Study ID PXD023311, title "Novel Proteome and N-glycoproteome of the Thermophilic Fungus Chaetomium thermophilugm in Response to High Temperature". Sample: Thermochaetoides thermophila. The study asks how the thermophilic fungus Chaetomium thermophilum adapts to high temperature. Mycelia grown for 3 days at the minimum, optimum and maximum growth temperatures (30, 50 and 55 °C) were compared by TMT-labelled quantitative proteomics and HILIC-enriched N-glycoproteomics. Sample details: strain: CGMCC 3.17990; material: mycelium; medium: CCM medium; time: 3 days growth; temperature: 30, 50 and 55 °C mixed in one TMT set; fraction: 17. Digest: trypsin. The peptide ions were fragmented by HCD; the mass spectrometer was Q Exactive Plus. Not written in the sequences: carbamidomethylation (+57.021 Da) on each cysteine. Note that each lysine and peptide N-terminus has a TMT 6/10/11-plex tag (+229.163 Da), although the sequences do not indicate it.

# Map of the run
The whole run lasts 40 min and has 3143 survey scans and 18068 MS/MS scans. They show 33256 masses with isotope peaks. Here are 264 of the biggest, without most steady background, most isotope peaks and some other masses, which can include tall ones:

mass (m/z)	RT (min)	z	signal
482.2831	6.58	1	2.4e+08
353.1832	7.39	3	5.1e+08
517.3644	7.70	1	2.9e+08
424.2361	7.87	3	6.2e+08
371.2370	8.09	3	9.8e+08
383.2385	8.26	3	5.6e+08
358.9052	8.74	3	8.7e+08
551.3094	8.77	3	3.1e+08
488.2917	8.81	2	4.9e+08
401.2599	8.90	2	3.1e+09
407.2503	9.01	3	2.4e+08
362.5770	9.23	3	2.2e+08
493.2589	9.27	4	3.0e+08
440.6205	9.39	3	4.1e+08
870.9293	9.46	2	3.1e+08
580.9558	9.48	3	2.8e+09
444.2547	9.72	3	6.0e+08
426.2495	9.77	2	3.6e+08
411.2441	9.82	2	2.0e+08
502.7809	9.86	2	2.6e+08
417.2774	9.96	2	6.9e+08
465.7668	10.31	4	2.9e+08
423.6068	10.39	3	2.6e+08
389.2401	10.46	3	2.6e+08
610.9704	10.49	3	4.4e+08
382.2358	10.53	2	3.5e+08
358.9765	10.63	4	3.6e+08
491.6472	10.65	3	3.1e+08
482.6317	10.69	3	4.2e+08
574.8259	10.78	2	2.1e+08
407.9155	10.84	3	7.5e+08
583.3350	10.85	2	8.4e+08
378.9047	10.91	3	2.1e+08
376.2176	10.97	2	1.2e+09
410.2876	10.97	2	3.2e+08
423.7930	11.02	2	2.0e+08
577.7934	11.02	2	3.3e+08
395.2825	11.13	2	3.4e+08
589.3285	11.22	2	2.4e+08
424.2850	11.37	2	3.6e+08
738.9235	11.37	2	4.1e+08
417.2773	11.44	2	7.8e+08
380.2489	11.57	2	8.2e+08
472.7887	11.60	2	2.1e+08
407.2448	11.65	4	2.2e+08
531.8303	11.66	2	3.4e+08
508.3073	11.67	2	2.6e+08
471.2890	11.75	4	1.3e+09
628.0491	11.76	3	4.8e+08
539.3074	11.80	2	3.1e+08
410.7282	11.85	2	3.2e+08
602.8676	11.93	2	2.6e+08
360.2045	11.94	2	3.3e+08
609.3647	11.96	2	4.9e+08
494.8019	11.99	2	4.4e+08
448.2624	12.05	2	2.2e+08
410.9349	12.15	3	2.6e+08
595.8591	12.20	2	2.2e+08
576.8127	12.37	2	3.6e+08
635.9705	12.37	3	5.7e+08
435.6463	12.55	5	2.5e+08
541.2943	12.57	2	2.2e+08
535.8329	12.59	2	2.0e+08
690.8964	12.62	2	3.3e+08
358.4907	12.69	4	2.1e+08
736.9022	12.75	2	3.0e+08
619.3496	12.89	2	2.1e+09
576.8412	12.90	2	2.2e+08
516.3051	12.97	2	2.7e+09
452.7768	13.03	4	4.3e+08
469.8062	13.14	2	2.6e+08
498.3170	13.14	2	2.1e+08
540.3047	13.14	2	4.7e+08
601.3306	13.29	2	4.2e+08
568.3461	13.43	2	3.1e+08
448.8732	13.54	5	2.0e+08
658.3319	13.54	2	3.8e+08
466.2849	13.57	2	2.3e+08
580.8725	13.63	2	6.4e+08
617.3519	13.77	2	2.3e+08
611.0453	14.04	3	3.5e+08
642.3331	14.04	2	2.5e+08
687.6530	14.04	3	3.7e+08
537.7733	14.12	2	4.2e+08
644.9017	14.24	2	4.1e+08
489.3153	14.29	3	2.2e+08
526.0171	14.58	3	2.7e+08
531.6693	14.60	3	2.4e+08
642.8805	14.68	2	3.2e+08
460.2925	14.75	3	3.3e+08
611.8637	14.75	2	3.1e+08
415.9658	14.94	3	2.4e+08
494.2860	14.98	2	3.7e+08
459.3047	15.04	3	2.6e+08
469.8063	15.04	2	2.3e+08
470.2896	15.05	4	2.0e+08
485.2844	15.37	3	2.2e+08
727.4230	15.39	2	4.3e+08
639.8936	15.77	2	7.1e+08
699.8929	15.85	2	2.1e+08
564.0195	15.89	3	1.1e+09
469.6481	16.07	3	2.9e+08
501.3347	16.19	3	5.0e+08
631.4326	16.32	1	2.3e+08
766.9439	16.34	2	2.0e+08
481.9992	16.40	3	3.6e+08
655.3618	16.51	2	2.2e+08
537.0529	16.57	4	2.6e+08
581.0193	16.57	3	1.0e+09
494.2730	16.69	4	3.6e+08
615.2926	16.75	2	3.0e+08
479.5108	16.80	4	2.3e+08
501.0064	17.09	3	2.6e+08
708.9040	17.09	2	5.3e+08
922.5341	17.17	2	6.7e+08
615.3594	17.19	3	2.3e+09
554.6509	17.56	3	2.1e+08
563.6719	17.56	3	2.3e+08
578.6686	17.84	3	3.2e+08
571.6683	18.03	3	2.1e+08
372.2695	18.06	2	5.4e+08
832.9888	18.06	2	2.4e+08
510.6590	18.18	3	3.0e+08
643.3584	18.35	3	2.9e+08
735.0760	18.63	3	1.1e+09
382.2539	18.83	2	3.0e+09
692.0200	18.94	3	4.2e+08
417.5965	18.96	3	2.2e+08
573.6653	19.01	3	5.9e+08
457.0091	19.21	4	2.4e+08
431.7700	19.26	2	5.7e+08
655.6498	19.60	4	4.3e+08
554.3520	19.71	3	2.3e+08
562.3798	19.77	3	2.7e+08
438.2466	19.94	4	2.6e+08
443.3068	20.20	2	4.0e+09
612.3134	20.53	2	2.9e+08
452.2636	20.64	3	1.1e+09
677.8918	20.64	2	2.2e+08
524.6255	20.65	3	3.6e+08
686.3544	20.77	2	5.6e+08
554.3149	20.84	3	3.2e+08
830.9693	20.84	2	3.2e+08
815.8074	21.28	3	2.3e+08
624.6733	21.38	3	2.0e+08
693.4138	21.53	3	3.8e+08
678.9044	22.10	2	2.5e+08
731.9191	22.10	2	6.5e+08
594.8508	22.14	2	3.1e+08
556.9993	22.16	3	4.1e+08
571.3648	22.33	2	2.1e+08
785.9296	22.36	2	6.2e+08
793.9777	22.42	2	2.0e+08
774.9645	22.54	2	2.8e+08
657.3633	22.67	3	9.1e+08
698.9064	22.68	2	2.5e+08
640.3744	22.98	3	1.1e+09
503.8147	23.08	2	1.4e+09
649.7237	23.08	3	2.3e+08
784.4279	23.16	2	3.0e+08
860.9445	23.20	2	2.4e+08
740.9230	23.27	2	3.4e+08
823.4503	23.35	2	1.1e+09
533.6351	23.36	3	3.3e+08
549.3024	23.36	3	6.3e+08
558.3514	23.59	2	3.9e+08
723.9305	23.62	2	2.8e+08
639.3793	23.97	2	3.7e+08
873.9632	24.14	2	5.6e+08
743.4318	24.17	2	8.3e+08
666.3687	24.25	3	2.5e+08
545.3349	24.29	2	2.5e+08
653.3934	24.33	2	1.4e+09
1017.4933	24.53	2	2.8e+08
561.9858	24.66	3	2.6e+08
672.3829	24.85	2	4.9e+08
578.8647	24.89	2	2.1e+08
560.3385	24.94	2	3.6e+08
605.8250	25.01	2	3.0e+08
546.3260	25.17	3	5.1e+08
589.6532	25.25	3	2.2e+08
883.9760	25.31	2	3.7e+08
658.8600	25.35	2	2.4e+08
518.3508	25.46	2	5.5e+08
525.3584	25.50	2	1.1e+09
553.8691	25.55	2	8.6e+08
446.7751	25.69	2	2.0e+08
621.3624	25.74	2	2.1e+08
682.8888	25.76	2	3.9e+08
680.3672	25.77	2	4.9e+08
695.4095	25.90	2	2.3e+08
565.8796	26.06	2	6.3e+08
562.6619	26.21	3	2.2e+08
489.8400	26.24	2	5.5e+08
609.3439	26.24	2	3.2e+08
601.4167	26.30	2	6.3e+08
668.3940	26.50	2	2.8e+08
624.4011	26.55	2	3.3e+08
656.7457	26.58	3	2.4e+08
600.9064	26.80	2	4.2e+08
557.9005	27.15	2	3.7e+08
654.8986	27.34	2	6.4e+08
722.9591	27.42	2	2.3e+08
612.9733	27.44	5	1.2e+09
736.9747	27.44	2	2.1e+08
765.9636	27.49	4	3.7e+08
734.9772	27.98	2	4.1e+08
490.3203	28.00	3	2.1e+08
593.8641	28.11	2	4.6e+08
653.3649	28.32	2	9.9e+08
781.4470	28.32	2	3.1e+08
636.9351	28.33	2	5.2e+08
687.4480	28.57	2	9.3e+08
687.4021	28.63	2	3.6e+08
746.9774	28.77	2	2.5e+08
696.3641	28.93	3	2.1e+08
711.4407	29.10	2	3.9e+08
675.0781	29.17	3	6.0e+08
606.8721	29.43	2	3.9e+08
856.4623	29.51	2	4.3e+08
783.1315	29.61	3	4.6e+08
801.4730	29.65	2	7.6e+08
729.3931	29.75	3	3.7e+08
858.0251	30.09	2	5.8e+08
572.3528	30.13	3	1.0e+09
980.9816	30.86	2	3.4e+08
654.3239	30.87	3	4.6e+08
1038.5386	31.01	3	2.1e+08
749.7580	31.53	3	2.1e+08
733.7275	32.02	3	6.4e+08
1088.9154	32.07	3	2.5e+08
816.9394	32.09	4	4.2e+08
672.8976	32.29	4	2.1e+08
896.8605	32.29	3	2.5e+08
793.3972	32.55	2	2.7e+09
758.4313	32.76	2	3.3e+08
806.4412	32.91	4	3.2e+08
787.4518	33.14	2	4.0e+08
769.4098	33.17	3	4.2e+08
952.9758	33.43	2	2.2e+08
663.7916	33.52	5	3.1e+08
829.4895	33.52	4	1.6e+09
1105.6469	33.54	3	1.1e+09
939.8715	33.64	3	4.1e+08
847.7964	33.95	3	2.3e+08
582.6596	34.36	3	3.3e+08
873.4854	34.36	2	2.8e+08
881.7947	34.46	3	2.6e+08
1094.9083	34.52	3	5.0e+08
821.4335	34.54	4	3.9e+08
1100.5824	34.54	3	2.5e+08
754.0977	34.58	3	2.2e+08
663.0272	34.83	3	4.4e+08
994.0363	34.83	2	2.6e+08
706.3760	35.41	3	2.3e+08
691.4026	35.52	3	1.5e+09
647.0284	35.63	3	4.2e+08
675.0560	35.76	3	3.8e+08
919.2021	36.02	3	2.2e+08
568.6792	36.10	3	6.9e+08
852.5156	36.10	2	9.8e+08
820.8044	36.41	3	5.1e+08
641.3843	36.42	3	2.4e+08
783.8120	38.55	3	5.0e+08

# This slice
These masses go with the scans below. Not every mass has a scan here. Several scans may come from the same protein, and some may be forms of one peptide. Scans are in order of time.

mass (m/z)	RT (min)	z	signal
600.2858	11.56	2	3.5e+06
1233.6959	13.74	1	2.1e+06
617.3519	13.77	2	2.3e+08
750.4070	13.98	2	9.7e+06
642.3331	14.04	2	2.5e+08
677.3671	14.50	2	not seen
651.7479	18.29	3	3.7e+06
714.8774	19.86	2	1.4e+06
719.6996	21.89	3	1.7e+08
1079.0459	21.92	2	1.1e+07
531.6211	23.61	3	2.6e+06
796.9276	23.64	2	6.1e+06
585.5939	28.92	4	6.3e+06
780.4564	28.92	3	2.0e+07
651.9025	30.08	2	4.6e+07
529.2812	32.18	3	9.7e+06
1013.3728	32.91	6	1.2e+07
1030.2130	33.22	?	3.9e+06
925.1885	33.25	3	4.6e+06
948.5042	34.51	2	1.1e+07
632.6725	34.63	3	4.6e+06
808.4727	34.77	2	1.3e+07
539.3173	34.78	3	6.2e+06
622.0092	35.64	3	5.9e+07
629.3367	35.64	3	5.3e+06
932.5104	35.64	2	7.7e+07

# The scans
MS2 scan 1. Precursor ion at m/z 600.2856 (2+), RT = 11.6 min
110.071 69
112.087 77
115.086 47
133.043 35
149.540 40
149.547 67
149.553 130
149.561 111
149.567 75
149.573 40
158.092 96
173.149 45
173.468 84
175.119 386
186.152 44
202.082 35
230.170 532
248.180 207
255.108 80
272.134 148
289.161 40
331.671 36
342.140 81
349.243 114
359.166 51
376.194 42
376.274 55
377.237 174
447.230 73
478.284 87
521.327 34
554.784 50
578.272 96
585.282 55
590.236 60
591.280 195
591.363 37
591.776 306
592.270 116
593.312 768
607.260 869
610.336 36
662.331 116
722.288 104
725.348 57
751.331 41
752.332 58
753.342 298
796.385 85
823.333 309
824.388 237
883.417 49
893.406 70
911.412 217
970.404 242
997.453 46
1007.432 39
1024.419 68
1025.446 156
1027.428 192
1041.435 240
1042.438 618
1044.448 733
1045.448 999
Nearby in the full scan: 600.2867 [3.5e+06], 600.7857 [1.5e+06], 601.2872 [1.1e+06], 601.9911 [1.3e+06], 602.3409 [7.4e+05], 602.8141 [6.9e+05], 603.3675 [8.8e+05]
Proposed peptides:
1. FTDCASNR (near certain, 99%)
Protein: Eukaryotic translation initiation factor 3 subunit K (CTHT_0019100, G0S2Z7, Chaetomium thermophilum)
Fragment ions: 607.260 (y5), 593.312 (b3), 230.170 (tag ion), 175.119 (y1), 823.333 (y7), 591.776 (p-17(2+)), 753.342 (b4), 911.412 (b6), 591.280 (p-18(2+)), 377.237 (b1), 1025.446 (b7), 272.134 (y2-17), 349.243 (a1), 722.288 (y6), 158.092 (y1-17), 478.284 (b2), 112.087 (immonium R-17), 447.230 (y4), 893.406 (b6-18), 590.236 (y5-17), 725.348 (a4), 359.166 (y3-17), 883.417 (a6), 997.453 (a7), 376.194 (y3), 289.161 (y2), 133.043 (immonium C(cam)), 202.082 (int. SN)

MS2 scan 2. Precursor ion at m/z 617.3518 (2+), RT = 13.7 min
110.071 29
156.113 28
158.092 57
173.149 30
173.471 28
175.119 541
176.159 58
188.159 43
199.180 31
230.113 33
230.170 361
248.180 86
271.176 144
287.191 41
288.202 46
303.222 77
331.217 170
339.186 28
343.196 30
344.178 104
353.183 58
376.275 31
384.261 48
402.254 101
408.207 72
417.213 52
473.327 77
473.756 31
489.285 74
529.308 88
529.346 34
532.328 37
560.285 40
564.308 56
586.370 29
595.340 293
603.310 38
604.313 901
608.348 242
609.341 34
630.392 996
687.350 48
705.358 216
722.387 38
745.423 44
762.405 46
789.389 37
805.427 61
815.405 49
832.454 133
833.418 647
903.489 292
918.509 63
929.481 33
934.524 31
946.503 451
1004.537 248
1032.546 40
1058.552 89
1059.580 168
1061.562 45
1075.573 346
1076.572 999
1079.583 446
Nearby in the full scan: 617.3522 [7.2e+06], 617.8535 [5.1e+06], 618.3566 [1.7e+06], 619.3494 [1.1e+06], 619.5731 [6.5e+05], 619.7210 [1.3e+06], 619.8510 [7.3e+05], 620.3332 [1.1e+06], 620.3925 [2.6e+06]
Proposed peptides:
1. TASDTQLIR (near certain, 99%)
Protein: T-complex protein 1 subunit zeta (CTHT_0019120, G0S2Z9, Chaetomium thermophilum)
Fragment ions: 630.392 (y5), 604.313 (b4), 833.418 (b6), 175.119 (y1), 946.503 (b7), 230.170 (tag ion), 903.489 (y8), 608.348 (p-18(2+)), 705.358 (b5), 331.217 (b1), 1059.580 (b8), 271.176 (y2-17), 832.454 (y7), 402.254 (b2), 303.222 (a1), 489.285 (b3), 918.509 (a7), 805.427 (a6), 158.092 (y1-17), 815.405 (b6-18), 687.350 (b5-18), 384.261 (y3-17), 288.202 (y2), 745.423 (y6), 529.346 (y4), 929.481 (b7-17), 230.113 (int. TQ), 343.196 (int. TQL)

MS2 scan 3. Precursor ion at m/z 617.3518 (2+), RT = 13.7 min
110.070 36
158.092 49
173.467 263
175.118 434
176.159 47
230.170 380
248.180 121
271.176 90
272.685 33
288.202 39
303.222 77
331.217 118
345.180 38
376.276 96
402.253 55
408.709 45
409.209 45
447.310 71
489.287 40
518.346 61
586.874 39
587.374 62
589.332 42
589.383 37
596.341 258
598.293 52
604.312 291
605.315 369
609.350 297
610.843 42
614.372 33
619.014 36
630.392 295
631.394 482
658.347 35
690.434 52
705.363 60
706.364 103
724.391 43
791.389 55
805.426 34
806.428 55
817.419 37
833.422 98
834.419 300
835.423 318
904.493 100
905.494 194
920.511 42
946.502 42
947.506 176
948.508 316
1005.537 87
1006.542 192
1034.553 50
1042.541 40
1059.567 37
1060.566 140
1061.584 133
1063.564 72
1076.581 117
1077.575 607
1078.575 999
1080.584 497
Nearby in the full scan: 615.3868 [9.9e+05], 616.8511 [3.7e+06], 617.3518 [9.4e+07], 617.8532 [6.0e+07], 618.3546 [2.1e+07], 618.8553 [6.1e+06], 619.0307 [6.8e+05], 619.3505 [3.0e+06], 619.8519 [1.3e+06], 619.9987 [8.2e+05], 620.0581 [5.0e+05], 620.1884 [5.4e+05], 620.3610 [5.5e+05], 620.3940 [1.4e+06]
Same precursor as scan 2 and at about the same time. Shared peaks include scan 2's b3, b4, b5, b6, b7, y1, y2 and y5.
Proposed peptides:
1. TASDTQLIR (near certain, 99%)
Protein: T-complex protein 1 subunit zeta (CTHT_0019120, G0S2Z9, Chaetomium thermophilum)
Fragment ions: 175.118 (y1), 230.170 (tag ion), 630.392 (y5), 604.312 (b4), 331.217 (b1), 833.422 (b6), 271.176 (y2-17), 303.222 (a1), 705.363 (b5), 402.253 (b2), 158.092 (y1-17), 946.502 (b7), 489.287 (b3), 288.202 (y2), 805.426 (a6)

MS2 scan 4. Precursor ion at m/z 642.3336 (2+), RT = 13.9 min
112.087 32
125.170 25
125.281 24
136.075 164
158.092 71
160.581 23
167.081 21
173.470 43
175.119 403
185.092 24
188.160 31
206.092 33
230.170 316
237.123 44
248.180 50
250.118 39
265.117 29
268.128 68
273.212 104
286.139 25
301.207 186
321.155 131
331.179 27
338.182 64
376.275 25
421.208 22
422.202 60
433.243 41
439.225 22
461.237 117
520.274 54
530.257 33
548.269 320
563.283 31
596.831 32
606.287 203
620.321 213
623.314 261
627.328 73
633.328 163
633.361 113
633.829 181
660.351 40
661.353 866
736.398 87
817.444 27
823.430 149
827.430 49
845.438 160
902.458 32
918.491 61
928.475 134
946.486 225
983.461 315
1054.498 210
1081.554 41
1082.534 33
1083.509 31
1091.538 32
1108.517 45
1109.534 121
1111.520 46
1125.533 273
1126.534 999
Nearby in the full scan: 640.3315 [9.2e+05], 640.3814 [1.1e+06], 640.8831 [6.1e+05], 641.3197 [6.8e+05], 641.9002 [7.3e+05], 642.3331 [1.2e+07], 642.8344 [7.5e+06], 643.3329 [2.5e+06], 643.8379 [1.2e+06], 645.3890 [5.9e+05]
Proposed peptides:
1. ACSLPSTYR (near certain, 99%)
Protein: Alpha-L-arabinofuranosidase (CTHT_0034750, G0S6F6, Chaetomium thermophilum)
Fragment ions: 661.353 (b4), 175.119 (y1), 548.269 (b3), 230.170 (tag ion), 983.461 (y8), 623.314 (y5), 946.486 (b7), 606.287 (y5-17), 301.207 (b1), 633.829 (p-18(2+) iso1), 136.075 (immonium Y), 633.328 (p-18(2+)), 845.438 (b6), 823.430 (y7), 928.475 (b7-18), 321.155 (y2-17), 461.237 (b2), 633.361 (a4), 273.212 (a1), 736.398 (y6), 158.092 (y1-17), 268.128 (int. PST-18), 338.182 (y2), 918.491 (a7), 422.202 (y3-17), 520.274 (a3), 827.430 (b6-18), 237.123 (int. TY-28), 433.243 (a2), 530.257 (b3-18), 1091.538 (b8-18), 112.087 (immonium R-17), 265.117 (int. TY), 817.444 (a6), 286.139 (int. PST), 185.092 (int. PS), 439.225 (y3), 167.081 (int. PS-18)

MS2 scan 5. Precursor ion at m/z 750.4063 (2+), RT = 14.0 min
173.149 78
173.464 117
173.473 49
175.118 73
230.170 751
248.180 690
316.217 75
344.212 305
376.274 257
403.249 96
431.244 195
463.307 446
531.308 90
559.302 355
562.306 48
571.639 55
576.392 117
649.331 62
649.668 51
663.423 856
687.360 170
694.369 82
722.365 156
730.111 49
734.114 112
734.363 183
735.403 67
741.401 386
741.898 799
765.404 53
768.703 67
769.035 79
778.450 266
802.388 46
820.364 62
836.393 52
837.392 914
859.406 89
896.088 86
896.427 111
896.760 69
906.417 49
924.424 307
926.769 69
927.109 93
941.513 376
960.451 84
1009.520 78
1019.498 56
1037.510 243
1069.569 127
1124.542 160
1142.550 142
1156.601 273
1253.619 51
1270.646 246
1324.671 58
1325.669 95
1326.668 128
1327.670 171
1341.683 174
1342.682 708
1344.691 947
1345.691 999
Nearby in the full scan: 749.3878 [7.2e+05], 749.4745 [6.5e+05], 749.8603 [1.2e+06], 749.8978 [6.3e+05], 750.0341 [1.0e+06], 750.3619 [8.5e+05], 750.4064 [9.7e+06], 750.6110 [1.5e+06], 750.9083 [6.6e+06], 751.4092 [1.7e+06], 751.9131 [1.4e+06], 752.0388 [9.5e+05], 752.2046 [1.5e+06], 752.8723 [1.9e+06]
Proposed peptides:
1. NSQYDSISK (near certain, 99%)
Protein: Eukaryotic translation initiation factor 3 subunit L (CTHT_0026930, G0S6U7, Chaetomium thermophilum)
Fragment ions: 837.392 (b5), 663.423 (y4), 741.898 (p-17(2+)), 230.170 (tag ion), 463.307 (y2), 741.401 (p-18(2+)), 941.513 (y6), 559.302 (b3), 924.424 (b6), 344.212 (b1), 1156.601 (y8), 778.450 (y5), 376.274 (y1), 1037.510 (b7), 431.244 (b2), 1124.542 (b8), 722.365 (b4), 1069.569 (y7), 576.392 (y3), 896.427 (a6), 403.249 (a2), 531.308 (a3), 694.369 (a4), 316.217 (a1), 820.364 (b5-17), 1019.498 (b7-18), 906.417 (b6-18)

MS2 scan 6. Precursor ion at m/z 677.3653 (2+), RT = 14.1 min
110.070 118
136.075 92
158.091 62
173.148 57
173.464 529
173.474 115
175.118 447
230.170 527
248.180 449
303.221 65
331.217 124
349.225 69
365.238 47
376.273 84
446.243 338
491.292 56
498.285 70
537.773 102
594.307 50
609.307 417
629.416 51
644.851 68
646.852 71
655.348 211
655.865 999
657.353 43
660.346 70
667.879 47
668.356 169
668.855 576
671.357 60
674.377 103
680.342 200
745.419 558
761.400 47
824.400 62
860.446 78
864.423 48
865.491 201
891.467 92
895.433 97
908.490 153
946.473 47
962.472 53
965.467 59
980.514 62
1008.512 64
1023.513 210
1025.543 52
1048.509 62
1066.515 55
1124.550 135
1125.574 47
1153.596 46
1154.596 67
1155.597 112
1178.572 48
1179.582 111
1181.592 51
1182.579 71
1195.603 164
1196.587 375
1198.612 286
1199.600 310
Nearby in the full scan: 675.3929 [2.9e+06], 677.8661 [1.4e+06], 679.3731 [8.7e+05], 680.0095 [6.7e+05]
Proposed peptides:
1. TYDAPSTTLR (near certain, 98%)
Protein: Xaa-Pro aminopeptidase (CTHT_0024740, G0S5L9, Chaetomium thermophilum)
Fragment ions: 668.855 (p-17(2+)), 745.419 (y7), 230.170 (tag ion), 175.118 (y1), 609.307 (b3), 1023.513 (y9), 680.342 (b4), 668.356 (p-18(2+)), 331.217 (b1), 674.377 (y6), 136.075 (immonium Y), 860.446 (y8), 303.221 (a1), 1048.509 (b8-18), 158.091 (y1-17), 965.467 (b7), 1066.515 (b8), 864.423 (b6), 657.353 (y6-17)

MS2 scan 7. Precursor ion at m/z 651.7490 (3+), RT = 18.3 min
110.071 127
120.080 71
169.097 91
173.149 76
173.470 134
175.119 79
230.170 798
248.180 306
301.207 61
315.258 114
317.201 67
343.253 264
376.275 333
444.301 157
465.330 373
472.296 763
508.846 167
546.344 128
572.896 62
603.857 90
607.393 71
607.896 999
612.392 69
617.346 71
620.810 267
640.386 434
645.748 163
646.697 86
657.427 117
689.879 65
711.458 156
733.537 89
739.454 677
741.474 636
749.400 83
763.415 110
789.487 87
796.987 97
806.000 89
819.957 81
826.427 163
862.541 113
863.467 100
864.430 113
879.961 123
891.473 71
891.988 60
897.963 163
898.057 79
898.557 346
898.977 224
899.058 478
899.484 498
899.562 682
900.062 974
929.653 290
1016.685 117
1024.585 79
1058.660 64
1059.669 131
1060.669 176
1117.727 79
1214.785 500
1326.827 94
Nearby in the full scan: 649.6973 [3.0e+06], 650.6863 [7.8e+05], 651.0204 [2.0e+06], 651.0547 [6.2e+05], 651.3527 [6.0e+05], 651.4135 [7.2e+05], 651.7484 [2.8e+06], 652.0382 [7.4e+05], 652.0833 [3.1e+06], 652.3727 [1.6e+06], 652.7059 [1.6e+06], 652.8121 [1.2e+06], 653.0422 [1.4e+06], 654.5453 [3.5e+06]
Proposed peptides:
1. LEPAVPTSPVKK (near certain, 99%)
Protein: C2H2-type domain-containing protein (CTHT_0054450, G0SBQ9, Chaetomium thermophilum)
Fragment ions: 607.896 (y7(2+)), 230.170 (tag ion), 472.296 (b2), 739.454 (b5), 741.474 (y10(2+)), 1214.785 (y7), 640.386 (b4), 465.330 (y4(2+)), 376.275 (y1), 929.653 (y4), 343.253 (b1), 508.846 (y5(2+)), 645.748 (p-18(3+)), 444.301 (a2), 711.458 (a5), 1016.685 (y5), 657.427 (y8(2+)), 315.258 (a1), 796.987 (y11-18(2+)), 169.097 (int. PA), 806.000 (y11(2+)), 733.537 (y2), 789.487 (b11(2+)), 1117.727 (y6), 1024.585 (b8), 612.392 (a4)

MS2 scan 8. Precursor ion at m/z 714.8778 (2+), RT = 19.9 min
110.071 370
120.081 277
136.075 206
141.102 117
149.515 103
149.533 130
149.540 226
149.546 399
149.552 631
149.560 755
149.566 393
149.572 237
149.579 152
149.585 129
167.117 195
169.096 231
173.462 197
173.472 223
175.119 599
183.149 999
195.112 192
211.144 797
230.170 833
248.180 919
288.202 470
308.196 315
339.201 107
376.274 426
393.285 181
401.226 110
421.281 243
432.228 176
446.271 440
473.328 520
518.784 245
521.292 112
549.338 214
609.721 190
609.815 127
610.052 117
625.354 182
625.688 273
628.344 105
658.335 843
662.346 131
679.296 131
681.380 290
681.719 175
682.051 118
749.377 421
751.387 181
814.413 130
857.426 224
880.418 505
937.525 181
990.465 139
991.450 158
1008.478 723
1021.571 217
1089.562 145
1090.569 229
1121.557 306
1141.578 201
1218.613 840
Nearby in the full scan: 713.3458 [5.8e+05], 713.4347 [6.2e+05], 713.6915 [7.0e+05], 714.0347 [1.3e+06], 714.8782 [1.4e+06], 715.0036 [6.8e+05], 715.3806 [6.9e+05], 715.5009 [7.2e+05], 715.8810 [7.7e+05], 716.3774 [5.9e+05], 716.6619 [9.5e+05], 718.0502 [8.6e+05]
Proposed peptides: unidentified

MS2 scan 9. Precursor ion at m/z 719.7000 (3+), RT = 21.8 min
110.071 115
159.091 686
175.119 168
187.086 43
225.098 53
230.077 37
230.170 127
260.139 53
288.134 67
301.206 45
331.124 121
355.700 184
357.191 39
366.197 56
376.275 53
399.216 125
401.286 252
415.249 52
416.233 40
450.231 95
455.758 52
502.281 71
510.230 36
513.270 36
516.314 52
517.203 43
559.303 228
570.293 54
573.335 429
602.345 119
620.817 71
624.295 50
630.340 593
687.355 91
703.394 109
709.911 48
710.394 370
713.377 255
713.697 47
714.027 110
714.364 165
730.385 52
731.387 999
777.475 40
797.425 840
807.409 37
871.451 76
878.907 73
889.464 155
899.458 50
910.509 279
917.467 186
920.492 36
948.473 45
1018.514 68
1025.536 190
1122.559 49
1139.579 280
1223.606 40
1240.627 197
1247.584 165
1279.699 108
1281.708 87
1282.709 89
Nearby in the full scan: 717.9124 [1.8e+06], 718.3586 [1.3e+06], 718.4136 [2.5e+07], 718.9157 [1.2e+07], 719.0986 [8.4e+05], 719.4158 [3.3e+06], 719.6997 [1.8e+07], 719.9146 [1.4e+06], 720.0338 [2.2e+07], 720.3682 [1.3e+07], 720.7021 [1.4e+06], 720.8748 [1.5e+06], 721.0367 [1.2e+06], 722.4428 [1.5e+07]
Proposed peptides:
1. ANSGATWTNDISHGDLIR (near certain, 99%)
Protein: Alpha-L-arabinofuranosidase (CTHT_0034750, G0S6F6, Chaetomium thermophilum)
Fragment ions: 731.387 (b6), 797.425 (y7), 159.091 (immonium W), 630.340 (b5), 573.335 (y5), 710.394 (y6), 1139.579 (y10), 910.509 (y8), 713.377 (b6-18), 401.286 (y3), 559.303 (b4), 1240.627 (y11), 1025.536 (y9), 917.467 (b7), 355.700 (y6(2+)), 175.119 (y1), 1247.584 (b10), 714.364 (b6-17), 230.170 (tag ion), 399.216 (y7(2+)), 331.124 (int. TND), 602.345 (a5), 110.071 (immonium H), 714.027 (p-17(3+)), 703.394 (a6), 878.907 (b15(2+)), 620.817 (y11(2+)), 502.281 (b3), 1018.514 (b8), 288.134 (int. TW), 570.293 (y10(2+)), 260.139 (int. TW-28), 225.098 (int. SH), 455.758 (y8(2+)), 415.249 (b2), 516.314 (y4), 899.458 (b7-18), 1122.559 (y10-17), 713.697 (p-18(3+)), 301.206 (b1), 517.203 (int. WTND), 1223.606 (y11-17), 230.077 (int. ND), 513.270 (y9(2+))

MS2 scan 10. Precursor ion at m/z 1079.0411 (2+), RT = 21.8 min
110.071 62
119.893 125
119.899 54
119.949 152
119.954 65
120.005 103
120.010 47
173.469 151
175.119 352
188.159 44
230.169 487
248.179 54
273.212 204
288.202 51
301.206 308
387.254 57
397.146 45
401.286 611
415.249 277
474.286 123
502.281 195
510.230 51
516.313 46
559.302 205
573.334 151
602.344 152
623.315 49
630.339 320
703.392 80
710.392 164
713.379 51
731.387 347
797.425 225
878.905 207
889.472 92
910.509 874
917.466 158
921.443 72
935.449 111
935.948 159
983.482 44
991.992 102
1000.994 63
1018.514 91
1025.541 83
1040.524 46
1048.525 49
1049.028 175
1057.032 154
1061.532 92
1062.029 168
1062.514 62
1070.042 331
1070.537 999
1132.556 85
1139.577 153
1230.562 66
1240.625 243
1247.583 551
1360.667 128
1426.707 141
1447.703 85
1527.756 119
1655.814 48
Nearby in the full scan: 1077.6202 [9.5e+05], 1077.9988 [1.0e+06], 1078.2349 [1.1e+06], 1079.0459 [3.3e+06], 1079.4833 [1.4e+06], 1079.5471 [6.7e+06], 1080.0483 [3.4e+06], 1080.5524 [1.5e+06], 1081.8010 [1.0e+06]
Same neutral mass as scan 9, in a different charge state and at about the same time. Shared peaks include scan 9's y4, y5, y6, y7, y8, y9, y10 and y11.
Proposed peptides:
1. ANSGATWTNDISHGDLIR (near certain, 99%)
Protein: Alpha-L-arabinofuranosidase (CTHT_0034750, G0S6F6, Chaetomium thermophilum)
Fragment ions: 1070.537 (p-17(2+)), 910.509 (y8), 401.286 (y3), 1247.583 (b10), 230.169 (tag ion), 175.119 (y1), 731.387 (b6), 1070.042 (p-18(2+)), 630.339 (b5), 301.206 (b1), 415.249 (b2), 1240.625 (y11), 797.425 (y7), 878.905 (b15(2+)), 559.302 (b4), 273.212 (a1), 502.281 (b3), 710.392 (y6), 935.948 (b16(2+) iso1), 917.466 (b7), 1139.577 (y10), 602.344 (a5), 573.334 (y5), 1426.707 (y12), 1360.667 (b11), 474.286 (a3), 1527.756 (y13), 935.449 (b16(2+)), 991.992 (b17(2+)), 889.472 (a7), 1018.514 (b8), 1447.703 (b12), 1132.556 (b9), 1025.541 (y9), 703.392 (a6), 1230.562 (b10-17), 110.071 (immonium H), 387.254 (a2), 713.379 (b6-18), 288.202 (y2), 1655.814 (y15), 516.313 (y4), 397.146 (int. SHGD), 983.482 (b17-17(2+))

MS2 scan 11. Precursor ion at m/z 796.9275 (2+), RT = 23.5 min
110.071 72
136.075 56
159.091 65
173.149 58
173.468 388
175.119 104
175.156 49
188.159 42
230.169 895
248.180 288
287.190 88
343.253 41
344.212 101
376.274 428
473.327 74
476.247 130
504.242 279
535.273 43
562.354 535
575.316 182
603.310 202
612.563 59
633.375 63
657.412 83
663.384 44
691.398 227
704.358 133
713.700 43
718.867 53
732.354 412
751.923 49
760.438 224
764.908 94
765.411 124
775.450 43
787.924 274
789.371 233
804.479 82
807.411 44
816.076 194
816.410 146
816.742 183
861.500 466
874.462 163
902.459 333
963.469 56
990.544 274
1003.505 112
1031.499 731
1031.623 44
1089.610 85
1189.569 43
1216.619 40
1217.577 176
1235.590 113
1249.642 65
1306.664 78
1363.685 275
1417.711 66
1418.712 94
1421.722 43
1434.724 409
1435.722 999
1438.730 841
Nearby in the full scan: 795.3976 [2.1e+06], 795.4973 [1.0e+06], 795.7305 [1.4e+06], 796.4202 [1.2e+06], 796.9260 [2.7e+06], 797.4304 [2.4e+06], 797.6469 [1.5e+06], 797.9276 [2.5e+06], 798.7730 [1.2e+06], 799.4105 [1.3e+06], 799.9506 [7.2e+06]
Proposed peptides:
1. GGCVEGLEWK (near certain, 99%)
Protein: CENP-V/GFA domain-containing protein (CTHT_0049730, G0SBC4, Chaetomium thermophilum)
Fragment ions: 230.169 (tag ion), 1031.499 (b8), 562.354 (y2), 861.500 (y5), 376.274 (y1), 732.354 (b5), 902.459 (b7), 504.242 (b3), 990.544 (y6), 787.924 (p-18(2+)), 789.371 (b6), 691.398 (y3), 603.310 (b4), 575.316 (a4), 1217.577 (b9), 874.462 (a7), 704.358 (a5), 476.247 (a3), 1003.505 (a8), 344.212 (b2), 287.190 (b1), 1089.610 (y7), 804.479 (y4), 1306.664 (y9), 1249.642 (y8), 159.091 (immonium W)

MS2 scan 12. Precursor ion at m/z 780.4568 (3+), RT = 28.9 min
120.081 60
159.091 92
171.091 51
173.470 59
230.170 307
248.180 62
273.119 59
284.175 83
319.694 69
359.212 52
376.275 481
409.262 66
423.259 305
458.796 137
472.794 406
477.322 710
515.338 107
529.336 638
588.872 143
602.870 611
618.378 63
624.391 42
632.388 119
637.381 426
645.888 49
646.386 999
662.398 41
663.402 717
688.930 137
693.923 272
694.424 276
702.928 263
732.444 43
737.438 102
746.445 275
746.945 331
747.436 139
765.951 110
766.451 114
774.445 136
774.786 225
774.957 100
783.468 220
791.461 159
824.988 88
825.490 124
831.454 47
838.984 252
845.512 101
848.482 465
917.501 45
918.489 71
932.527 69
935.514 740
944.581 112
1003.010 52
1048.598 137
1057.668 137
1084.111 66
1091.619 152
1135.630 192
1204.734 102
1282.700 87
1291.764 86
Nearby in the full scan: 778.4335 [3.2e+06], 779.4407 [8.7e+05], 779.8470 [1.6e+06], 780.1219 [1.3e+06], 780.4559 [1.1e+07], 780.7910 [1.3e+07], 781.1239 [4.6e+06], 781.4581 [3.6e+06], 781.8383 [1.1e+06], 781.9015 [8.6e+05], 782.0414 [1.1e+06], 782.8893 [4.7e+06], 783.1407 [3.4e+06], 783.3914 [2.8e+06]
Proposed peptides:
1. EKEVLFSISGQWTK (near certain, 99%)
Protein: Putative oxysterol binding protein (CTHT_0010330, G0S0K4, Chaetomium thermophilum)
Fragment ions: 646.386 (b7(2+)), 935.514 (y6), 663.402 (y3), 477.322 (y2), 529.336 (b5(2+)), 602.870 (b6(2+)), 376.275 (y1), 848.482 (y5), 637.381 (b7-18(2+)), 472.794 (b4(2+)), 746.945 (b9(2+) iso1), 230.170 (tag ion), 423.259 (b3(2+)), 694.424 (b8-18(2+) iso1), 746.445 (b9(2+)), 693.923 (b8-18(2+)), 702.928 (b8(2+)), 838.984 (b11(2+)), 774.786 (p-17(3+)), 1135.630 (y8), 791.461 (y4), 1048.598 (y7), 1057.668 (b5), 774.445 (p-18(3+)), 766.451 (b10-18(2+) iso1), 944.581 (b4), 765.951 (b10-18(2+)), 737.438 (b9-18(2+)), 1204.734 (b6), 845.512 (b3), 774.957 (b10(2+)), 159.091 (immonium W), 1282.700 (y9), 1291.764 (b7), 918.489 (y6-17), 120.081 (immonium F), 273.119 (int. SGQ), 359.212 (b1), 831.454 (y5-17), 917.501 (y6-18)

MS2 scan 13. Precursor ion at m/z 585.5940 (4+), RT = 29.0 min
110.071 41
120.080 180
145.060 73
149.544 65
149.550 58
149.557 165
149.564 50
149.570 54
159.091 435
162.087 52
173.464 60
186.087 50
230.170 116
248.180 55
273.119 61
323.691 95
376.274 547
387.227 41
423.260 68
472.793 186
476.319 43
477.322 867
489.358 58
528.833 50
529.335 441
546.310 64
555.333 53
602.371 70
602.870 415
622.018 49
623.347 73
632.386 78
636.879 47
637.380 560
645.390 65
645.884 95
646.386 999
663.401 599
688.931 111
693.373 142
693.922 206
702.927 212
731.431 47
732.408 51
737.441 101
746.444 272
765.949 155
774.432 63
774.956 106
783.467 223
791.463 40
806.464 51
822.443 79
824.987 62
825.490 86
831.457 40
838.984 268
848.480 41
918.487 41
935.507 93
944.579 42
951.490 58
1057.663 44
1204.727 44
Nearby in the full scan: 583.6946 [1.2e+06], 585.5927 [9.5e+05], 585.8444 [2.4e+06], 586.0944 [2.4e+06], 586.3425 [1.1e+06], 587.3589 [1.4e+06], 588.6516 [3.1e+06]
Same neutral mass as scan 12, at another charge and at about the same time. The peaks in common include that scan's b10(2+), b11(2+), y1, y2, y3, y4, y5 and y6.
Proposed peptides:
1. EKEVLFSISGQWTK (near certain, 98%)
Protein: Putative oxysterol binding protein (CTHT_0010330, G0S0K4, Chaetomium thermophilum)
Fragment ions: 646.386 (b7(2+)), 477.322 (y2), 663.401 (y3), 637.380 (b7-18(2+)), 376.274 (y1), 529.335 (b5(2+)), 159.091 (immonium W), 602.870 (b6(2+)), 746.444 (b9(2+)), 838.984 (b11(2+)), 702.927 (b8(2+)), 693.922 (b8-18(2+)), 472.793 (b4(2+)), 120.080 (immonium F), 765.949 (b10-18(2+)), 230.170 (tag ion), 774.956 (b10(2+)), 737.441 (b9-18(2+)), 323.691 (y3-17(2+)), 935.507 (y6), 145.060 (int. SG), 423.260 (b3(2+)), 645.390 (y3-18), 774.432 (y4-17), 273.119 (int. SGQ), 186.087 (int. GQ), 1057.663 (b5), 1204.727 (b6), 944.579 (b4), 918.487 (y6-17), 387.227 (y4-18(2+)), 848.480 (y5), 791.463 (y4), 831.457 (y5-17)

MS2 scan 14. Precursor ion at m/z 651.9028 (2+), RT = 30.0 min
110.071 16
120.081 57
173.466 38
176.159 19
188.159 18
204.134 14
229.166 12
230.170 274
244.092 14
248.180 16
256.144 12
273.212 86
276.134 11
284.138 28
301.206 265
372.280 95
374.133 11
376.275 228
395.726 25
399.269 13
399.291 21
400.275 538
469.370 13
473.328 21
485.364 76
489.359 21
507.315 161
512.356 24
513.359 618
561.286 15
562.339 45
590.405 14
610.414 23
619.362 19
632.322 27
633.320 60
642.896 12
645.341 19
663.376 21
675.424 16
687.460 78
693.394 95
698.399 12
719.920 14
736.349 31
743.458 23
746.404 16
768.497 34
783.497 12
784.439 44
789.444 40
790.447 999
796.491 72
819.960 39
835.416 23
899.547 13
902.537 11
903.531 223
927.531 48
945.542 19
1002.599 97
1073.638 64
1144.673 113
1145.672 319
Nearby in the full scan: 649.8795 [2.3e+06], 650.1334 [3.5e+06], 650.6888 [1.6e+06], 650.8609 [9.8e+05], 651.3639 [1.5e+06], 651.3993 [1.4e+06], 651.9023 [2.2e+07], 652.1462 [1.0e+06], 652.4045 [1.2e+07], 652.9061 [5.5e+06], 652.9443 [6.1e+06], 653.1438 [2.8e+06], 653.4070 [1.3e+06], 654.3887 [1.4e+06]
Proposed peptides:
1. AVLPWMK (near certain, 99%)
Protein: Uncharacterized protein (CTHT_0071030, G0SFJ2, Chaetomium thermophilum)
Fragment ions: 790.447 (y4), 513.359 (b3), 400.275 (b2), 230.170 (tag ion), 301.206 (b1), 376.275 (y1), 903.531 (y5), 507.315 (y2), 1002.599 (y6), 693.394 (y3), 372.280 (a2), 273.212 (a1), 485.364 (a3), 796.491 (b5), 927.531 (b6), 768.497 (a5), 284.138 (int. PW), 395.726 (y4(2+)), 610.414 (b4), 256.144 (int. PW-28), 642.896 (p-18(2+))

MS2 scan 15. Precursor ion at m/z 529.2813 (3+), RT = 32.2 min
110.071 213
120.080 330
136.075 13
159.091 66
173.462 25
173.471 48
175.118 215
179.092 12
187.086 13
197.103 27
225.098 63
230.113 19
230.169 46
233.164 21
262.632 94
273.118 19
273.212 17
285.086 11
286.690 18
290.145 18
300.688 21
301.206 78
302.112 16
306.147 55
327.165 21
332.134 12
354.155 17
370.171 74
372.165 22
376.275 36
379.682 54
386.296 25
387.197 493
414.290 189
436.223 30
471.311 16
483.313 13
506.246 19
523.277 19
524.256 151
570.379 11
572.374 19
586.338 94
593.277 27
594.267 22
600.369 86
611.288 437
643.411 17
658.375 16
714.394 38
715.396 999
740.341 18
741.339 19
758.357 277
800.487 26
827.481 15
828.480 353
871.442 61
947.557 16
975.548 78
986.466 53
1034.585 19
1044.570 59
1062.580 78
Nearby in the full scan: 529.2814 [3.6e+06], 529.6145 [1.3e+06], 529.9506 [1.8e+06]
Proposed peptides:
1. ALWDLFSHPDR (near certain, 99%)
Protein: C2H2-type domain-containing protein (CTHT_0054450, G0SBQ9, Chaetomium thermophilum)
Fragment ions: 715.396 (b4), 387.197 (y3), 611.288 (y5), 828.480 (b5), 120.080 (immonium F), 758.357 (y6), 175.118 (y1), 110.071 (immonium H), 414.290 (b2), 524.256 (y4), 262.632 (y4(2+)), 600.369 (b3), 975.548 (b6), 301.206 (b1), 1062.580 (b7), 370.171 (y3-17), 159.091 (immonium W), 225.098 (int. SH), 871.442 (y7), 1044.570 (b7-18), 306.147 (y5(2+)), 379.682 (y6(2+)), 986.466 (y8), 230.169 (tag ion), 436.223 (y7(2+)), 197.103 (int. SH-28), 593.277 (y5-18), 800.487 (a5), 386.296 (a2), 594.267 (y5-17), 372.165 (int. FSH), 506.246 (y4-18), 572.374 (a3), 1034.585 (a7), 273.118 (y2-17), 523.277 (p-18(3+)), 290.145 (y2), 740.341 (y6-18), 273.212 (a1), 354.155 (int. FSH-18), 302.112 (int. WD), 947.557 (a6)

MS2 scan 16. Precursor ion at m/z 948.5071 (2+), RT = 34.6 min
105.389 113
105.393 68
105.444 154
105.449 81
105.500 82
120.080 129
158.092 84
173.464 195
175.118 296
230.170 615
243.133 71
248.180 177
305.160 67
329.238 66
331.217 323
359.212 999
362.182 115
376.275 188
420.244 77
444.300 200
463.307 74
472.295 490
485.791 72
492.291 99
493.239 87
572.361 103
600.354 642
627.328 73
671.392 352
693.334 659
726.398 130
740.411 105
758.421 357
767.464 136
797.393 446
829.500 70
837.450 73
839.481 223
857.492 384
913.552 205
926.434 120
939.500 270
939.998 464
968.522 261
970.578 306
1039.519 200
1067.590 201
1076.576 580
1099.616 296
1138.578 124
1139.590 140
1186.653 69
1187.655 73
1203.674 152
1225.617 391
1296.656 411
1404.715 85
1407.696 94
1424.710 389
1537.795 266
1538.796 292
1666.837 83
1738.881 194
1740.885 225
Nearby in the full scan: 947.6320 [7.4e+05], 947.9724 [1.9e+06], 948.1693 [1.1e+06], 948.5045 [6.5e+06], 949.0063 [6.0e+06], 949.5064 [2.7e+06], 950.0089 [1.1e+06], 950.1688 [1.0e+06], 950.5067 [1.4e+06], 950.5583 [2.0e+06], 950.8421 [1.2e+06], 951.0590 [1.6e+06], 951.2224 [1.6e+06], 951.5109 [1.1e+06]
Proposed peptides:
1. EIQASVLESW(diox)LGFR (very likely, 90%)
Protein: Eukaryotic translation initiation factor 3 subunit K (CTHT_0019100, G0S2Z7, Chaetomium thermophilum)
Fragment ions: 359.212 (b1), 693.334 (y5-17), 600.354 (b3), 230.170 (tag ion), 472.295 (b2), 939.998 (p-17(2+)), 797.393 (y6), 1296.656 (y11), 1225.617 (y10), 1424.710 (y12), 857.492 (b6), 758.421 (b5), 671.392 (b4), 331.217 (a1), 970.578 (b7), 175.118 (y1), 1099.616 (b8), 1538.796 (y13 iso1), 939.500 (p-18(2+)), 1537.795 (y13), 839.481 (b6-18), 1039.519 (y8), 444.300 (a2), 1139.590 (y9 iso1), 120.080 (immonium F), 1138.578 (y9), 926.434 (y7), 362.182 (y3-17), 740.411 (b5-18), 572.361 (a3), 492.291 (y4), 1407.696 (y12-17), 1404.715 (b10), 158.092 (y1-17), 1187.655 (b9 iso1), 243.133 (int. LE), 829.500 (a6), 1186.653 (b9), 305.160 (y2-17)

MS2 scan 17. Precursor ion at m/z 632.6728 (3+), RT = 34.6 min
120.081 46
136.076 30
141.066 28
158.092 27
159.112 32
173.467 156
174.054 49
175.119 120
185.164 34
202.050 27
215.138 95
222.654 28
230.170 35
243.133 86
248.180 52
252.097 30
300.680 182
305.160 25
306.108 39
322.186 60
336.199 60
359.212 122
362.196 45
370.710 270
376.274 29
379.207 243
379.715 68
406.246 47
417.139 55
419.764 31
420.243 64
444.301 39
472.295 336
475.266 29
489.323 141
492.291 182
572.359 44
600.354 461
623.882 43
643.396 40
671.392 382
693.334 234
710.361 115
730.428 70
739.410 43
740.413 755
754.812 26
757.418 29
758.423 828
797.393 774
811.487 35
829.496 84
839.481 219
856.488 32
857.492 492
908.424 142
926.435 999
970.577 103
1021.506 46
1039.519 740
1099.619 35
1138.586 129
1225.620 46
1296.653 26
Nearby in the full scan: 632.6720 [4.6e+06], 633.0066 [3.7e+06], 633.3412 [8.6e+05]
The same neutral mass as scan 16, at another charge and at about the same time. Recurring here: that scan's y1, y4, y6, y7, y8, y9, y10 and y11.
Proposed peptides:
1. EIQASVLESW(diox)LGFR (very likely, 90%)
Protein: Eukaryotic translation initiation factor 3 subunit K (CTHT_0019100, G0S2Z7, Chaetomium thermophilum)
Fragment ions: 926.435 (y7), 758.423 (b5), 797.393 (y6), 740.413 (b5-18), 1039.519 (y8), 857.492 (b6), 600.354 (b3), 671.392 (b4), 472.295 (b2), 379.207 (y3), 693.334 (y5-17), 839.481 (b6-18), 492.291 (y4), 908.424 (y7-18), 1138.586 (y9), 359.212 (b1), 175.119 (y1), 710.361 (y5), 970.577 (b7), 215.138 (int. LE-28), 243.133 (int. LE), 829.496 (a6), 730.428 (a5), 322.186 (y2), 1225.620 (y10), 1021.506 (y8-18), 120.081 (immonium F), 572.359 (a3), 643.396 (a4), 306.108 (int. SW(diox)), 444.301 (a2), 1099.619 (b8), 230.170 (tag ion), 475.266 (y4-17), 158.092 (y1-17), 1296.653 (y11), 305.160 (y2-17)

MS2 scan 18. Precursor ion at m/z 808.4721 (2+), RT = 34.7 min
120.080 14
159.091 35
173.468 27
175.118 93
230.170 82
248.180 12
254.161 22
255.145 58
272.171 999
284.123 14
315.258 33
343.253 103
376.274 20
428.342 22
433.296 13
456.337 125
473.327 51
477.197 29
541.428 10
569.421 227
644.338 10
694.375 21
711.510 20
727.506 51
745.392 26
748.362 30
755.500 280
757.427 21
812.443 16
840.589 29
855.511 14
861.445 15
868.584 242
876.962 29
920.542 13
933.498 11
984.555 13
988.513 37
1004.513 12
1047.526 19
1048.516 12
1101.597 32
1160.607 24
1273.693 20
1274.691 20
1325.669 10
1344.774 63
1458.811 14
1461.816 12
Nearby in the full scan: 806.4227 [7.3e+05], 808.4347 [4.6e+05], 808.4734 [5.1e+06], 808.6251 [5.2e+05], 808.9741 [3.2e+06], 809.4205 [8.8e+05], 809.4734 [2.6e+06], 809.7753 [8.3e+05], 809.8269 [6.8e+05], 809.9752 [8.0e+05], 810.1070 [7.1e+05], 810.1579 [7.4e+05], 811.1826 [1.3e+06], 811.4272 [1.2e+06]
Proposed peptides:
1. LILWIPYTDPR (near certain, 99%)
Protein: Xaa-Pro aminopeptidase (CTHT_0024740, G0S5L9, Chaetomium thermophilum)
Fragment ions: 272.171 (y2), 755.500 (b4), 868.584 (b5), 569.421 (b3), 456.337 (b2), 343.253 (b1), 175.118 (y1), 230.170 (tag ion), 1344.774 (b9), 255.145 (y2-17), 727.506 (a4), 159.091 (immonium W), 315.258 (a1), 748.362 (y6), 840.589 (a5), 477.197 (int. PYTD), 1160.607 (y9), 254.161 (y2-18), 428.342 (a2), 1274.691 (y10 iso1), 1273.693 (y10), 1047.526 (y8), 861.445 (y7), 541.428 (a3)

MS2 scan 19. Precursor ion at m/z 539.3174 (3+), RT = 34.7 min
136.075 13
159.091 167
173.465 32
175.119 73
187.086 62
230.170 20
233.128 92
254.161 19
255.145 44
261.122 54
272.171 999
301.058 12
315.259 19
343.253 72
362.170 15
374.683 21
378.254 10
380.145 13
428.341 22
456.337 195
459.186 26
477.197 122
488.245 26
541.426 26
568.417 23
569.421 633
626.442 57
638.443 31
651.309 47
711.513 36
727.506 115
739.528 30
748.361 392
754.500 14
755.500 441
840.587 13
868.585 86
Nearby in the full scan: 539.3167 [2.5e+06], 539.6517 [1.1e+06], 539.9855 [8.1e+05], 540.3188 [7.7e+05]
Same neutral mass as scan 18, in a different charge state and at about the same time. The peaks in common include that scan's b1, b2, b3, b4, b5, y1, y2 and y6.
Proposed peptides:
1. LILWIPYTDPR (near certain, 99%)
Protein: Xaa-Pro aminopeptidase (CTHT_0024740, G0S5L9, Chaetomium thermophilum)
Fragment ions: 272.171 (y2), 569.421 (b3), 755.500 (b4), 748.361 (y6), 456.337 (b2), 159.091 (immonium W), 477.197 (int. PYTD), 727.506 (a4), 233.128 (int. PY-28), 868.585 (b5), 175.119 (y1), 343.253 (b1), 261.122 (int. PY), 651.309 (y5), 255.145 (y2-17), 488.245 (y4), 541.426 (a3), 428.341 (a2), 374.683 (y6(2+)), 230.170 (tag ion), 315.259 (a1), 254.161 (y2-18), 362.170 (int. PYT), 380.145 (int. YTD), 840.587 (a5), 136.075 (immonium Y)

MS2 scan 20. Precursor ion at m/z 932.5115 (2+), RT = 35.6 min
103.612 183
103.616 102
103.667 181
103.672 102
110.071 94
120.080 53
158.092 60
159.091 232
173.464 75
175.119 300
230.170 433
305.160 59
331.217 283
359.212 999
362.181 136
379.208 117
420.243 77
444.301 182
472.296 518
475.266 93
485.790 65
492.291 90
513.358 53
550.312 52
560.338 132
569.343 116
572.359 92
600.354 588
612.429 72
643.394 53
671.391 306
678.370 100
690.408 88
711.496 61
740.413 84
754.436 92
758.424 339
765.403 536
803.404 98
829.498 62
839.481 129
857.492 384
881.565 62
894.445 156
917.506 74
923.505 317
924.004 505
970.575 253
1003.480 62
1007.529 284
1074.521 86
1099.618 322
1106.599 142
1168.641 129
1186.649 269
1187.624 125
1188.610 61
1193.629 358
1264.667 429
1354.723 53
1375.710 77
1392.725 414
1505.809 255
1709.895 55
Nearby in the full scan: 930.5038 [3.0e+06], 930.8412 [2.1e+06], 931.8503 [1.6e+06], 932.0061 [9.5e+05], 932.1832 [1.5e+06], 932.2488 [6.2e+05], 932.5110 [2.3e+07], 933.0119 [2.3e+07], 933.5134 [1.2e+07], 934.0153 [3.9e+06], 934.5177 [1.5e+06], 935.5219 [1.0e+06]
Compared with scan 17, the neutral mass is about 31.99 Da lighter. Shared peaks include that scan's b4, b5, b6, b7, b8, y1, y3 and y4. Shifted by that mass: scan 17's y5 to 678.370, y6 to 765.403, y7 to 894.445, y8 to 1007.529, y9 to 1106.599.
Proposed peptides:
1. EIQASVLESWLGFR (near certain, 99%)
Protein: Eukaryotic translation initiation factor 3 subunit K (CTHT_0019100, G0S2Z7, Chaetomium thermophilum)
Fragment ions: 359.212 (b1), 600.354 (b3), 765.403 (y6), 472.296 (b2), 924.004 (p-17(2+)), 230.170 (tag ion), 1264.667 (y11), 1392.725 (y12), 857.492 (b6), 1193.629 (y10), 758.424 (b5), 1099.618 (b8), 923.505 (p-18(2+)), 671.391 (b4), 175.119 (y1), 1007.529 (y8), 331.217 (a1), 1186.649 (b9), 1505.809 (y13), 970.575 (b7), 159.091 (immonium W), 444.301 (a2), 894.445 (y7), 1106.599 (y9), 362.181 (y3-17), 839.481 (b6-18), 1168.641 (b9-18), 379.208 (y3), 678.370 (y5), 475.266 (y4-17), 572.359 (a3), 492.291 (y4), 740.413 (b5-18), 1375.710 (y12-17), 829.498 (a6), 158.092 (y1-17), 305.160 (y2-17), 120.080 (immonium F), 1354.723 (b10-18), 643.394 (a4)

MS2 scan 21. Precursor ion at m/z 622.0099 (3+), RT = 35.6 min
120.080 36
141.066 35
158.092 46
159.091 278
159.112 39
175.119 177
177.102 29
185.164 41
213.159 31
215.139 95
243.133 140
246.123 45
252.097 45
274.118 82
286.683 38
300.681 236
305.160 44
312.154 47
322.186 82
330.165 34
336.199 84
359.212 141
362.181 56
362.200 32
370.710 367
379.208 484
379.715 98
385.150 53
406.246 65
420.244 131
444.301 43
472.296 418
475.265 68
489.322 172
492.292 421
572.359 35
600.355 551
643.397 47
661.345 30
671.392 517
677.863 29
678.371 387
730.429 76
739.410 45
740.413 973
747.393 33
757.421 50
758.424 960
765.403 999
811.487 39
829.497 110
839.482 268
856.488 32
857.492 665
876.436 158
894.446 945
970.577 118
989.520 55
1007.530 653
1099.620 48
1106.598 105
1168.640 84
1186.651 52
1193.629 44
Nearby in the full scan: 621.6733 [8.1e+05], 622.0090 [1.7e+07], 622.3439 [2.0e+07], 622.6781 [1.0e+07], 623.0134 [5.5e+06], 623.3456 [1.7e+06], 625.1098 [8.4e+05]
The same neutral mass as scan 20, in a different charge state and at about the same time. Shared peaks include scan 20's y3, y4, y5, y6, y7, y8, y9 and y10.
Proposed peptides:
1. EIQASVLESWLGFR (near certain, 99%)
Protein: Eukaryotic translation initiation factor 3 subunit K (CTHT_0019100, G0S2Z7, Chaetomium thermophilum)
Fragment ions: 765.403 (y6), 740.413 (b5-18), 758.424 (b5), 894.446 (y7), 857.492 (b6), 1007.530 (y8), 600.355 (b3), 671.392 (b4), 379.208 (y3), 492.292 (y4), 472.296 (b2), 678.371 (y5), 159.091 (immonium W), 839.482 (b6-18), 175.119 (y1), 876.436 (y7-18), 359.212 (b1), 243.133 (int. LE), 970.577 (b7), 829.497 (a6), 1106.598 (y9), 215.139 (int. LE-28), 1168.640 (b9-18), 322.186 (y2), 274.118 (int. SW), 730.429 (a5), 475.265 (y4-17), 362.181 (y3-17), 989.520 (y8-18), 1186.651 (b9), 1099.620 (b8), 312.154 (int. LES-18), 643.397 (a4), 158.092 (y1-17), 246.123 (int. SW-28), 305.160 (y2-17), 1193.629 (y10), 444.301 (a2), 185.164 (int. VL-28), 120.080 (immonium F), 572.359 (a3), 330.165 (int. LES), 747.393 (y6-18), 213.159 (int. VL), 661.345 (y5-17)

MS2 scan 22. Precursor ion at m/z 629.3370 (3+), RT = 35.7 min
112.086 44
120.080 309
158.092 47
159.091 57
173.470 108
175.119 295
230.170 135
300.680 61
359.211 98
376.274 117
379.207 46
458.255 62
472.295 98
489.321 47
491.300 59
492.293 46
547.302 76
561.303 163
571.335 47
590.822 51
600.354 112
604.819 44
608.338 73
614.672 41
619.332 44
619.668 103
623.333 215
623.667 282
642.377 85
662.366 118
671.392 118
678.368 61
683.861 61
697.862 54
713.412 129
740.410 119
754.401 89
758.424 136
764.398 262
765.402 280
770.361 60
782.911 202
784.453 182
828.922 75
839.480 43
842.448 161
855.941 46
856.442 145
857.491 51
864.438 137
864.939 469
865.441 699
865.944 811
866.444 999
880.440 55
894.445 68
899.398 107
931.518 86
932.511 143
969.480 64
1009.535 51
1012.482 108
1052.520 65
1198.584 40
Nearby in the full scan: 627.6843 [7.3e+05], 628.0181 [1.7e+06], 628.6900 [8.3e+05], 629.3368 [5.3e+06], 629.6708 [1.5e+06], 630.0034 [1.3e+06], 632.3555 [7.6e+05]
Relative to scan 20, the neutral mass is about 21.98 Da heavier. Recurring here: that scan's b4, b5, b6, y1, y3, y4, y5 and y6.
Proposed peptides:
1. EIQASVLESWLGFR with a sodium ion in place of a proton (+21.982 Da); the site is not settled (very likely, 90%)
Protein: Eukaryotic translation initiation factor 3 subunit K (CTHT_0019100, G0S2Z7, Chaetomium thermophilum)
Fragment ions: 120.080 (immonium F), 175.119 (y1), 623.667 (p-18(3+) iso1), 765.402 (y6), 764.398 (y13(2+)), 623.333 (p-18(3+)), 758.424 (b5), 230.170 (tag ion), 740.410 (b5-18), 671.392 (b4), 600.354 (b3), 1012.482 (y8-17), 899.398 (y7-17), 359.211 (b1), 472.295 (b2), 678.368 (y5), 159.091 (immonium W), 857.491 (b6), 158.092 (y1-17), 492.293 (y4), 379.207 (y3), 112.086 (immonium R-17), 839.480 (b6-18), 1198.584 (y10-17)

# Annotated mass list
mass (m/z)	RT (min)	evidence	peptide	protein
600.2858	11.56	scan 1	FTDCASNR	Eukaryotic translation initiation factor 3 subunit K (G0S2Z7)
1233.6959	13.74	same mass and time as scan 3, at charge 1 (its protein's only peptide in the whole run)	TASDTQLIR	T-complex protein 1 subunit zeta (G0S2Z9) (rests on one peptide)
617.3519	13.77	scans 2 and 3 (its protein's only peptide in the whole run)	TASDTQLIR	T-complex protein 1 subunit zeta (G0S2Z9) (rests on one peptide)
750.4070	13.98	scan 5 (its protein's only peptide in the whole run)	NSQYDSISK	Eukaryotic translation initiation factor 3 subunit L (G0S6U7) (rests on one peptide)
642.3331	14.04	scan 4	ACSLPSTYR	Alpha-L-arabinofuranosidase (G0S6F6)
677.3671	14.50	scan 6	TYDAPSTTLR	Xaa-Pro aminopeptidase (G0S5L9)
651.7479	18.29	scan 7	LEPAVPTSPVKK	C2H2-type domain-containing protein (G0SBQ9)
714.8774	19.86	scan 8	not assigned	-
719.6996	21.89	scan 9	ANSGATWTNDISHGDLIR	Alpha-L-arabinofuranosidase (G0S6F6)
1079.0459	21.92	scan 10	ANSGATWTNDISHGDLIR	Alpha-L-arabinofuranosidase (G0S6F6)
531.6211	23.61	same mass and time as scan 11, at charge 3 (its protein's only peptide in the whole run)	GGCVEGLEWK	CENP-V/GFA domain-containing protein (G0SBC4) (rests on one peptide)
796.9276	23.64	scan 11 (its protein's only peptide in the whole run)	GGCVEGLEWK	CENP-V/GFA domain-containing protein (G0SBC4) (rests on one peptide)
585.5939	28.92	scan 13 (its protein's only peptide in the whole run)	EKEVLFSISGQWTK	Putative oxysterol binding protein (G0S0K4) (rests on one peptide)
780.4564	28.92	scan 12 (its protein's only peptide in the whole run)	EKEVLFSISGQWTK	Putative oxysterol binding protein (G0S0K4) (rests on one peptide)
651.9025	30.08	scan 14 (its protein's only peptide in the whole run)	AVLPWMK	Uncharacterized protein (G0SFJ2) (rests on one peptide)
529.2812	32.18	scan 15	ALWDLFSHPDR	C2H2-type domain-containing protein (G0SBQ9)
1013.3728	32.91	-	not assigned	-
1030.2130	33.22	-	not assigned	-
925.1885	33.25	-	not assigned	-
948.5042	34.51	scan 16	EIQASVLESW(diox)LGFR	Eukaryotic translation initiation factor 3 subunit K (G0S2Z7)
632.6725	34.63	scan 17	EIQASVLESW(diox)LGFR	Eukaryotic translation initiation factor 3 subunit K (G0S2Z7)
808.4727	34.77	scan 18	LILWIPYTDPR	Xaa-Pro aminopeptidase (G0S5L9)
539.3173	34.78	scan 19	LILWIPYTDPR	Xaa-Pro aminopeptidase (G0S5L9)
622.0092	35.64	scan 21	EIQASVLESWLGFR	Eukaryotic translation initiation factor 3 subunit K (G0S2Z7)
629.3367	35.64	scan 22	EIQASVLESWLGFR, carrying a sodium ion in place of a proton (+21.982 Da) at an undetermined site	Eukaryotic translation initiation factor 3 subunit K (G0S2Z7)
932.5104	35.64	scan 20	EIQASVLESWLGFR	Eukaryotic translation initiation factor 3 subunit K (G0S2Z7)

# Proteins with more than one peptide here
- Scans 1, 16, 17, 20, 21 and 22: 2 peptides of Eukaryotic translation initiation factor 3 subunit K (CTHT_0019100, G0S2Z7, Chaetomium thermophilum). These scans cover residues 43-50 and 175-188 of its 247 residues.
- Scans 4, 9 and 10: 2 peptides of Alpha-L-arabinofuranosidase (CTHT_0034750, G0S6F6, Chaetomium thermophilum). These scans cover residues 28-36 and 269-286 of its 1022 residues.
- Scans 6, 18 and 19: 2 peptides of Xaa-Pro aminopeptidase (CTHT_0024740, G0S5L9, Chaetomium thermophilum). These scans cover residues 139-149 and 489-498 of its 604 residues.
- Scans 7 and 15: 2 peptides of C2H2-type domain-containing protein (CTHT_0054450, G0SBQ9, Chaetomium thermophilum). These scans cover residues 409-419 and 461-472 of its 908 residues.